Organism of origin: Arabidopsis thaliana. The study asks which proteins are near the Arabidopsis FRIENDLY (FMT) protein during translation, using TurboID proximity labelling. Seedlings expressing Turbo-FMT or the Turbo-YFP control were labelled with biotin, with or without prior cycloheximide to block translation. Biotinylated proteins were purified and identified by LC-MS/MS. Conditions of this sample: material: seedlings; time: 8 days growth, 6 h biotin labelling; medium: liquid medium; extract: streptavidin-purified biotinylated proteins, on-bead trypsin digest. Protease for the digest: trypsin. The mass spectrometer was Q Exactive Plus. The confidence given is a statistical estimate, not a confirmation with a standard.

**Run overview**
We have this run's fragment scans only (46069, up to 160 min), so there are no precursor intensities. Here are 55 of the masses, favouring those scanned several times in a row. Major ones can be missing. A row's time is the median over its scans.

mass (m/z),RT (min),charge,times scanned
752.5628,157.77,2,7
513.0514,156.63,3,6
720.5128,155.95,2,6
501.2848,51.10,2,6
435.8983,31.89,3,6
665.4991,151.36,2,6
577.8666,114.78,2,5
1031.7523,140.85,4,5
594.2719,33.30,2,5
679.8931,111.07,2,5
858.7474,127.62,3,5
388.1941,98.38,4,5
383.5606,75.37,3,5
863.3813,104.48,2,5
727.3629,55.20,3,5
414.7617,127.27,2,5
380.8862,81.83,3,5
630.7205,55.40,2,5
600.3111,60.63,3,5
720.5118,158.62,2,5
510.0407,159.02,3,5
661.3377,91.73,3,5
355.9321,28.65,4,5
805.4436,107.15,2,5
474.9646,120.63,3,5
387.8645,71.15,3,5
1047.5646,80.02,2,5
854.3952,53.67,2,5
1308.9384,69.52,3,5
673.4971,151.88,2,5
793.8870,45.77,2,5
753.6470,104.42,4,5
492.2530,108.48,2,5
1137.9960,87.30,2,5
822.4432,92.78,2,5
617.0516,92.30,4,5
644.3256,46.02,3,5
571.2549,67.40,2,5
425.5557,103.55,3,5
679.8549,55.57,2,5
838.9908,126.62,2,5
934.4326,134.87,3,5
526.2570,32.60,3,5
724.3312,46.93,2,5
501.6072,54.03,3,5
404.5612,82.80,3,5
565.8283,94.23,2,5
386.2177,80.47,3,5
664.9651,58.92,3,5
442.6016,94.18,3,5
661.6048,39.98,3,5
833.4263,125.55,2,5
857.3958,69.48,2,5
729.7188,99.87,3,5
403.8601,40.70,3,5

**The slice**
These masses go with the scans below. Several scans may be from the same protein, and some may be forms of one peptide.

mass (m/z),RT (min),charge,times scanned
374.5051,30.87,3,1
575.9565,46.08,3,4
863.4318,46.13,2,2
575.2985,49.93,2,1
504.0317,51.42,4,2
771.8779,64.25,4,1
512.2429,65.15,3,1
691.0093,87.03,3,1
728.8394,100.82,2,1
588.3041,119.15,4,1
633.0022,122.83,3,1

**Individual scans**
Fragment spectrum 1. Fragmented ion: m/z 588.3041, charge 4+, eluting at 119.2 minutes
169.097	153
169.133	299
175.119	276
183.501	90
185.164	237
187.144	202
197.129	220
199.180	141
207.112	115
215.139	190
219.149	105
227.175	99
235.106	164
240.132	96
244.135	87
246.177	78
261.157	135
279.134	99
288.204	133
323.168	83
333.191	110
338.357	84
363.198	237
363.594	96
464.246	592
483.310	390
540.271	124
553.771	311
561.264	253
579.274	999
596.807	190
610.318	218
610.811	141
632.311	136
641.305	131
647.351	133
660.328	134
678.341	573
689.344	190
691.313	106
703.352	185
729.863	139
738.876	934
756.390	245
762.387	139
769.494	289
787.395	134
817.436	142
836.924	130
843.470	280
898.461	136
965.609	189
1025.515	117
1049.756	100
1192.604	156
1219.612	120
Explained peaks:
* 175.12 = y1 +R
* 363.20 = y3 +TS
* 464.25 = y4 +T
* 579.27 = y5 +D
* 678.34 = y6 +V
* 553.77 = b10++
* 1219.61 = b11 +L
* 610.32 = b11++
* 703.35 = b12++ +W
* 738.88 = b13++ +A
* 787.40 = b14++ +P
* 836.92 = b15++ +V
* 561.26 = y5-H2O
* 660.33 = y6-H2O
* 240.13 = b3-H2O
* 729.86 = b13-H2O++
* 169.10 = internal AP
* 169.13 = internal PV-CO
* 187.14 = internal TL-CO
* 197.13 = internal PV
* 215.14 = internal TL
* 261.16 = internal LF
Sequence: VGTLFHQDAHLWAPVVDTTSR (99%)

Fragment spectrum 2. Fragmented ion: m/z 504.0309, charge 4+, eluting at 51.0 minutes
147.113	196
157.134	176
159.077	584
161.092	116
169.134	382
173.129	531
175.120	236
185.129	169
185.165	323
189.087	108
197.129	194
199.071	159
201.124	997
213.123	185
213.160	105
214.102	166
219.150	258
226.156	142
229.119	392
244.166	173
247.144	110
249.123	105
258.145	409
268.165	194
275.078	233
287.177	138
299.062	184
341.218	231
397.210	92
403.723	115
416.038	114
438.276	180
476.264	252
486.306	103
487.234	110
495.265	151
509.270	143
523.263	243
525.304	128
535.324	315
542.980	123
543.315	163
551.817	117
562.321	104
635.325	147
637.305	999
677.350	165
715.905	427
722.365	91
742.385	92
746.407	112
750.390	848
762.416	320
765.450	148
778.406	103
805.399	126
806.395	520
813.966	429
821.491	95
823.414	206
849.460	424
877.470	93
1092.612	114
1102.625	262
Explained peaks:
* 147.11 = y1 +K
* 244.17 = y2 +P
* 341.22 = y3 +P
* 438.28 = y4 +P
* 535.32 = y5 +P
* 268.17 = y5++
* 403.72 = y8++ +PSS
* 877.47 = y9 +A
* 1102.63 = y11 +PK
* 551.82 = y11++
* 715.91 = y14++ +AEK
* 813.97 = y16++ +PV
* 542.98 = y16+++
* 229.12 = b2 +VE
* 226.16 = y2-H2O
* 201.12 = a2
* 397.21 = internal PVAE
* 525.30 = internal PVAEK
* 543.32 = y16+++ isotope
Sequence: VESAPVAEKPKAPSSPPPPK (99%)
Looks chimeric with: SAVINANYR, charge 2, m/z 504.27; its peaks: b2 159.08, y1 175.12, b3 258.15, y4 523.26, y5 637.31, y6 750.39, y7 849.46

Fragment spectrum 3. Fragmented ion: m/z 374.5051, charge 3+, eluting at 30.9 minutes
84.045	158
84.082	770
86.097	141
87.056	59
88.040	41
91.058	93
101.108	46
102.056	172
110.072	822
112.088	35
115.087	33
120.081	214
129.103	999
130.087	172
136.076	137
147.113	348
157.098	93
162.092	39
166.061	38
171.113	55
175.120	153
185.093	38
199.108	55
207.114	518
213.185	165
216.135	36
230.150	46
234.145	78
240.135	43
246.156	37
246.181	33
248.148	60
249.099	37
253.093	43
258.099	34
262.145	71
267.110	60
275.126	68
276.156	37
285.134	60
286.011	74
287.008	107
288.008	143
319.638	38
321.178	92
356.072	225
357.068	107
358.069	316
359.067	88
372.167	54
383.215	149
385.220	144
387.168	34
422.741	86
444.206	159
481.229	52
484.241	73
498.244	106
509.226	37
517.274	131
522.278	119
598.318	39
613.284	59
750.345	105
Explained peaks:
* 147.11 = y1 +K
* 234.15 = y2 +S
* 321.18 = y3 +S
* 484.24 = y4 +Y
* 613.28 = y5 +E
* 750.35 = y6 +H
* 444.21 = y7++ +H
* 372.17 = b3 +SFH
* 509.23 = b4 +H
* 319.64 = b5++ +E
* 129.10 = y1-H2O
* 130.09 = y1-NH3
* 216.14 = y2-H2O
* 207.11 = a2
* 481.23 = a4
* 84.05 = imm(E-H2O)
* 84.08 = imm(K-NH3)
* 101.11 = imm(K)
* 102.06 = imm(E)
* 110.07 = imm(H)
* 120.08 = imm(F)
* 136.08 = imm(Y)
Sequence: SFHHEYSSK (99%)
Looks chimeric with: RVEHVDHAR, charge 3, m/z 373.53; its peaks: y1 175.12, y2 246.16, y3 383.22, b3 385.22, y4 498.24, b4 522.28

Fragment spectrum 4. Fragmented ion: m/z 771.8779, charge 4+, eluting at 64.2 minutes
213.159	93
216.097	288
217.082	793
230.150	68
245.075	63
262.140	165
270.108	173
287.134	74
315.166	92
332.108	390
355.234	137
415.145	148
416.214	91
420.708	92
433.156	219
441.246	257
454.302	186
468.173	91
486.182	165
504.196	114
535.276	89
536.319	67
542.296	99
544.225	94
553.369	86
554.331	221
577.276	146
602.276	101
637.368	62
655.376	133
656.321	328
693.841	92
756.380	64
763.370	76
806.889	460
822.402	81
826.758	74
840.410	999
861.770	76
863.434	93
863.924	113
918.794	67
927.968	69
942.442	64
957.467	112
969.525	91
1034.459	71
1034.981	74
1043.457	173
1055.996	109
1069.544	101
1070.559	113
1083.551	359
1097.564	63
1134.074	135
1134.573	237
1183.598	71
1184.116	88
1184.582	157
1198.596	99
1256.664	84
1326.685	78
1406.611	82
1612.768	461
Explained peaks:
* 262.14 = y2 +DK
* 656.32 = y6
* 840.41 = y8 +PS
* 420.71 = y8++
* 1069.54 = y10 +TK
* 535.28 = y10++
* 1184.58 = y11 +D
* 693.84 = y13++ +TT
* 1612.77 = y15 +PE
* 806.89 = y15++
* 863.43 = y16++ +I
* 1083.55 = y20++
* 1134.07 = y21++ +T
* 756.38 = y21+++
* 1183.60 = y22++ +V
* 217.08 = b2 +SE
* 332.11 = b3 +D
* 433.16 = b4 +T
* 504.20 = b5 +A
* 822.40 = y8-H2O
* 415.15 = b4-H2O
* 486.18 = b5-H2O
* 942.44 = b18-NH3++
* 216.10 = internal SQ
* 230.15 = internal TK
* 245.08 = internal ED
* 287.13 = internal ASQ
* 315.17 = internal SQV
* 416.21 = internal SQVT
* 441.25 = internal PSQK
* 544.23 = internal PETTD
* 554.33 = internal PSQKI
* 1134.57 = y21++ isotope
Sequence: SEDTASQVTPSQKIPETTDTKPSPPAEDK (99%)

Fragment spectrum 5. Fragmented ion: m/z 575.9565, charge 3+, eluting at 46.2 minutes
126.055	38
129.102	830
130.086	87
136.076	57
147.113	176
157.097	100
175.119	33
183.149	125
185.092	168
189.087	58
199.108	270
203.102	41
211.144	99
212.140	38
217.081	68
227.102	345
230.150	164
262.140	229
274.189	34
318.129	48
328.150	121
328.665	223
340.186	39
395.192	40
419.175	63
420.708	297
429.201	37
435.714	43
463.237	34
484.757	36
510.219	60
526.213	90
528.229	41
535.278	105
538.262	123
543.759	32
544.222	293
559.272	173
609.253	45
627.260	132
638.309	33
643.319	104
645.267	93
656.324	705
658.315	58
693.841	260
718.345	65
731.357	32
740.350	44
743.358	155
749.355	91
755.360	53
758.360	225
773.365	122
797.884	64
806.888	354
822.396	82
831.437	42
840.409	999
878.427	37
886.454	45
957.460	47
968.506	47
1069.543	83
Against scan 4, this peptide measures about 1358.63 Da lighter. The peaks in common include scan 4's y2, y6, y8, y8++, y10, y10++, y13++ and y15++.
Explained peaks:
* 147.11 = y1 +K
* 262.14 = y2 +D
* 559.27 = y5 +PAE
* 656.32 = y6 +P
* 328.67 = y6++
* 743.36 = y7 +S
* 840.41 = y8 +P
* 420.71 = y8++
* 968.51 = y9 +K
* 484.76 = y9++
* 1069.54 = y10 +T
* 535.28 = y10++
* 643.32 = y12++ +TD
* 693.84 = y13++ +T
* 806.89 = y15++ +PE
* 538.26 = y15+++
* 211.14 = b2 +IP
* 340.19 = b3 +E
* 758.36 = b7
* 886.45 = b8 +K
* 129.10 = y1-H2O
* 130.09 = y1-NH3
* 638.31 = y6-H2O
* 822.40 = y8-H2O
* 749.36 = y14-H2O++
* 797.88 = y15-H2O++
* 740.35 = b7-H2O
* 183.15 = a2
* 157.10 = internal PS-CO
* 185.09 = internal PS
* 189.09 = internal TD-CO
* 199.11 = internal PE-CO
* 203.10 = internal TT
* 212.14 = internal TK-H2O
* 217.08 = internal TD
* 227.10 = internal PE
* 230.15 = internal TK
* 318.13 = internal TTD
* 328.15 = internal PET
* 395.19 = internal PPAE
* 419.18 = internal TTDT
* 429.20 = internal PETT
* 510.22 = internal PPAED
* 544.22 = internal PETTD
Sequence: IPETTDTKPSPPAEDK (99%)

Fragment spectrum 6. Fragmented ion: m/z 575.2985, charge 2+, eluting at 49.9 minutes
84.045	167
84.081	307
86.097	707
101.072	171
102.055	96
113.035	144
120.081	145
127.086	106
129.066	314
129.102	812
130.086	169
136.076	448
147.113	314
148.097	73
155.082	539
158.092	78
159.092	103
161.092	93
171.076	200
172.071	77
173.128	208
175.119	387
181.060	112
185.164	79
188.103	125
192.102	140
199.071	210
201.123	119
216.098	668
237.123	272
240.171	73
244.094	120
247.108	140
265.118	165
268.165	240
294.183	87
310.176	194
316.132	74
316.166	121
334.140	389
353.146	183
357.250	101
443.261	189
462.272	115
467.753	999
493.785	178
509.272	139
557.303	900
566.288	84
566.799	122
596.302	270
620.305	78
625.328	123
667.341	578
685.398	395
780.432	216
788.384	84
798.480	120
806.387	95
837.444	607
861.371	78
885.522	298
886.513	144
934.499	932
Explained peaks:
* 147.11 = y1 +K
* 310.18 = y2 +Y
* 509.27 = y4 +AQ
* 596.30 = y5 +S
* 667.34 = y6 +A
* 780.43 = y7 +L
* 837.44 = y8 +G
* 934.50 = y9 +P
* 467.75 = y9++
* 216.10 = b2 +TN
* 129.10 = y1-H2O
* 130.09 = y1-NH3
* 199.07 = b2-NH3
* 353.15 = b4-NH3
* 188.10 = a2
* 566.29 = p-H2O++
* 127.09 = internal PG-CO
* 155.08 = internal PG
* 268.17 = internal PGL
* 84.05 = imm(Q-NH3)
* 84.08 = imm(K-NH3)
* 86.10 = imm(L/I)
* 101.07 = imm(Q)
* 136.08 = imm(Y)
Sequence: TNPGLASAQYK (99%)

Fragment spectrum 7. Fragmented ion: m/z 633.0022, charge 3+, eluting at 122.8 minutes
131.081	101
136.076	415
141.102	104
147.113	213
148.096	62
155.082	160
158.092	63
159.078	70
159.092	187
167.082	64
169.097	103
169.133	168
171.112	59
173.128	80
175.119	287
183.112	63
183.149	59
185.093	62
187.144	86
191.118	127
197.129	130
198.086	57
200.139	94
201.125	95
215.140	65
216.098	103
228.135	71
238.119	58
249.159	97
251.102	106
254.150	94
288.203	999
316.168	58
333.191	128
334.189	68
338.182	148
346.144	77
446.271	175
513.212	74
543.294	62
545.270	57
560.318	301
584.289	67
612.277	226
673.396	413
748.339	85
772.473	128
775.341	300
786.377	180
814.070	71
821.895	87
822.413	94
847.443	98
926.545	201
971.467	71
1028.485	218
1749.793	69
Explained peaks:
* 175.12 = y1 +R
* 333.19 = y3 +TG
* 446.27 = y4 +L
* 560.32 = y5 +N
* 673.40 = y6 +L
* 772.47 = y7 +V
* 926.55 = y9 +GP
* 513.21 = b4
* 612.28 = b5 +V
* 775.34 = b6 +Y
* 971.47 = b8 +PV
* 1028.49 = b9 +G
* 158.09 = y1-NH3
* 316.17 = y3-NH3
* 543.29 = y5-NH3
* 251.10 = a2
* 584.29 = a5
* 131.08 = internal TG-CO
* 155.08 = internal GP
* 159.08 = internal TG
* 169.13 = internal PV-CO
* 187.14 = internal LT-CO
* 197.13 = internal PV
* 200.14 = internal LN-CO
* 215.14 = internal LT
* 228.14 = internal LN
* 254.15 = internal PVG
* 334.19 = internal PHV
* 136.08 = imm(Y)
Sequence: DYPHVYPVGPVLNLTGR (99%)

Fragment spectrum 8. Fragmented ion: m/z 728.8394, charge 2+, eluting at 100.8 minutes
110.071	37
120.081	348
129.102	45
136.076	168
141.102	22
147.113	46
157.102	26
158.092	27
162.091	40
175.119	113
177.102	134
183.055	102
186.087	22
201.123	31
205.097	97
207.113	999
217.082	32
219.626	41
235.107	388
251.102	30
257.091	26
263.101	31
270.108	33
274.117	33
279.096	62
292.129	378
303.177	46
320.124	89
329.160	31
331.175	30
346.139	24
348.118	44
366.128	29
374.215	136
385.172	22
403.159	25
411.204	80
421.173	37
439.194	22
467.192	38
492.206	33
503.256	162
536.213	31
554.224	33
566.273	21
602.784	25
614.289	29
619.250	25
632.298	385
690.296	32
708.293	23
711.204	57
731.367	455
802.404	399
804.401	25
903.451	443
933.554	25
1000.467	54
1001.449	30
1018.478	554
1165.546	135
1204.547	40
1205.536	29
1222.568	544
Explained peaks:
* 175.12 = y1 +R
* 303.18 = y2 +Q
* 374.22 = y3 +A
* 503.26 = y4 +E
* 632.30 = y5 +E
* 731.37 = y6 +V
* 802.40 = y7 +A
* 903.45 = y8 +T
* 1018.48 = y9 +D
* 1165.55 = y10 +F
* 1222.57 = y11 +G
* 235.11 = b2 +SF
* 292.13 = b3 +G
* 439.19 = b4 +F
* 554.22 = b5 +D
* 158.09 = y1-NH3
* 614.29 = y5-H2O
* 1000.47 = y9-H2O
* 1001.45 = y9-NH3
* 1204.55 = y11-H2O
* 1205.54 = y11-NH3
* 602.78 = y11-H2O++
* 274.12 = b3-H2O
* 536.21 = b5-H2O
* 708.29 = b7-H2O
* 207.11 = a2
* 411.20 = a4
* 177.10 = internal FG-CO
* 205.10 = internal FG
* 217.08 = internal DT
* 263.10 = internal FD
* 320.12 = internal GFD
* 421.17 = internal GFDT
* 467.19 = internal FGFD
* 120.08 = imm(F)
Sequence: SFGFDTAVEEAQR (99%)

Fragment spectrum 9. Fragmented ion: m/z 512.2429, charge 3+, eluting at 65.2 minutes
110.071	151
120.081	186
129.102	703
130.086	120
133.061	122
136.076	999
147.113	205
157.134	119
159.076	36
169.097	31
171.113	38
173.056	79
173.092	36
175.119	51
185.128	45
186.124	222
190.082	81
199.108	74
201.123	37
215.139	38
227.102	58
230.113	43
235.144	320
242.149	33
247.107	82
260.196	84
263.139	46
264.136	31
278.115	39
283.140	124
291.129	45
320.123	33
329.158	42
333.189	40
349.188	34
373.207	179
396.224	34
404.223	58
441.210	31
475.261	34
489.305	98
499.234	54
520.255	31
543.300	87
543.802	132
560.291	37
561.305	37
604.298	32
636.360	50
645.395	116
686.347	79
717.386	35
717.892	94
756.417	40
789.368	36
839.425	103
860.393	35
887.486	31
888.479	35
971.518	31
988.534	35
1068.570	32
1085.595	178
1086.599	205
Explained peaks:
* 147.11 = y1 +K
* 373.21 = y3 +PE
* 789.37 = y7
* 860.39 = y8 +A
* 499.23 = y9++ +H
* 129.10 = y1-H2O
* 130.09 = y1-NH3
* 520.26 = b4-H2O
* 329.16 = b5-H2O++
* 264.14 = a2
* 110.07 = imm(H)
* 120.08 = imm(F)
* 136.08 = imm(Y)
Sequence: QYFVHADDSVPEK (90%)

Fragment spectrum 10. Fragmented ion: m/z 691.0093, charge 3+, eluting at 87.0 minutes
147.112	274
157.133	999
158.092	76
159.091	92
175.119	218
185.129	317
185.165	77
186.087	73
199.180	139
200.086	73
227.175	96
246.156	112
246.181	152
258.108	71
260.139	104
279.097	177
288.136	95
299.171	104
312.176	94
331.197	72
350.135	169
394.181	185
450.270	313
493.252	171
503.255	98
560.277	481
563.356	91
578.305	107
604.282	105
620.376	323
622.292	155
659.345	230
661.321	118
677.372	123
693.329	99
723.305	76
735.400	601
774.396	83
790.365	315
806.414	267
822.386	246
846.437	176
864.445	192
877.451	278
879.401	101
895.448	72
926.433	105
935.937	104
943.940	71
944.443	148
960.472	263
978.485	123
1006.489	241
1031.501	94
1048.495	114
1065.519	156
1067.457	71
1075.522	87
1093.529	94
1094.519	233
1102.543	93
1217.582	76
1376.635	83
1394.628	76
Explained peaks:
* 147.11 = y1 +K
* 246.18 = y2 +V
* 450.27 = y4 +GF
* 563.36 = y5 +I
* 620.38 = y6 +G
* 735.40 = y7 +N(+0.98)
* 864.45 = y8 +E
* 978.49 = y9 +N
* 1065.52 = y10 +S
* 1394.63 = y13 +EAE
* 943.94 = y18++
* 185.13 = b2 +AI
* 299.17 = b3 +N
* 578.31 = b6 +AAH
* 677.37 = b7 +V
* 806.41 = b8 +E
* 877.45 = b9 +A
* 1006.49 = b10 +E
* 1093.53 = b11 +S
* 604.28 = b12++ +N
* 846.44 = y8-H2O
* 960.47 = y9-H2O
* 1048.50 = y10-NH3
* 1376.64 = y13-H2O
* 1075.52 = b11-H2O
* 157.13 = a2
* 158.09 = internal NA-CO
* 186.09 = internal NA
* 394.18 = internal NAAH
* 944.44 = y18++ isotope
Sequence: AINAAHVEAESNEN(+0.98)GIGFVK (99%)

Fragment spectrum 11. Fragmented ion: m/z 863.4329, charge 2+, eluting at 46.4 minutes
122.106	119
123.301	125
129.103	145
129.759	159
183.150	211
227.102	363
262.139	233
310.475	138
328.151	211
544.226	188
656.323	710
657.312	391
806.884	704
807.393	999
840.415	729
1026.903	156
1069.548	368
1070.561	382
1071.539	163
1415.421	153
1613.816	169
Same neutral mass as scan 5, at another charge and at about the same time. Shared peaks include that scan's y2, y6, y8, y10 and y15++.
Explained peaks:
* 262.14 = y2 +DK
* 656.32 = y6
* 840.42 = y8 +PS
* 1069.55 = y10 +TK
* 806.88 = y15++
* 657.31 = b6
* 129.10 = y1-H2O
* 183.15 = a2
* 227.10 = internal PE
* 328.15 = internal PET
* 544.23 = internal PETTD
* 807.39 = y15++ isotope
* 1070.56 = y10 isotope
Sequence: IPETTDTKPSPPAEDK (90%)

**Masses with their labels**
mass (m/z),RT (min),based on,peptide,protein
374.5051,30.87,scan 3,SFHHEYSSK,P5CSB
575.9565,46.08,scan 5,IPETTDTKPSPPAEDK,At4g26910
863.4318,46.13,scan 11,IPETTDTKPSPPAEDK,At4g26910
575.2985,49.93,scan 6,TNPGLASAQYK,UGT71C5
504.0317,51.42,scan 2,VESAPVAEKPKAPSSPPPPK,At4g26910
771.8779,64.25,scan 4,SEDTASQVTPSQKIPETTDTKPSPPAEDK,At4g26910
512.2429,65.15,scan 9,QYFVHADDSVPEK,PFK7
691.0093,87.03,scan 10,AINAAHVEAESNEN(+0.98)GIGFVK,PFK7
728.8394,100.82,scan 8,SFGFDTAVEEAQR,PFK7 (or a close relative)
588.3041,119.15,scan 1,VGTLFHQDAHLWAPVVDTTSR,P5CSB
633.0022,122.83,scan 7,DYPHVYPVGPVLNLTGR,UGT71C5

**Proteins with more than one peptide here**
- Scans 1 and 3: 2 peptides of Delta-1-pyrroline-5-carboxylate synthase B (P5CSB, P54888). These scans cover residues 276-296 and 592-600 of its 726 residues.
- Scans 2, 4, 5 and 11: 3 peptides of Dihydrolipoyllysine-residue succinyltransferase component of 2-oxoglutarate dehydrogenase complex 2, mitochondrial (At4g26910, Q8H107). These scans cover residues 169-197 and 202-221 of its 464 residues.
- Scans 6 and 7: 2 peptides of UDP-glycosyltransferase 71C5 (UGT71C5, Q9FE68). These scans cover residues 242-269 of its 480 residues.
- Scans 8, 9 and 10: 3 peptides of ATP-dependent 6-phosphofructokinase 7 (PFK7, Q9C5J7). These scans cover residues 51-63 and 229-261 of its 485 residues. 1 of the peptides could also come from a close relative.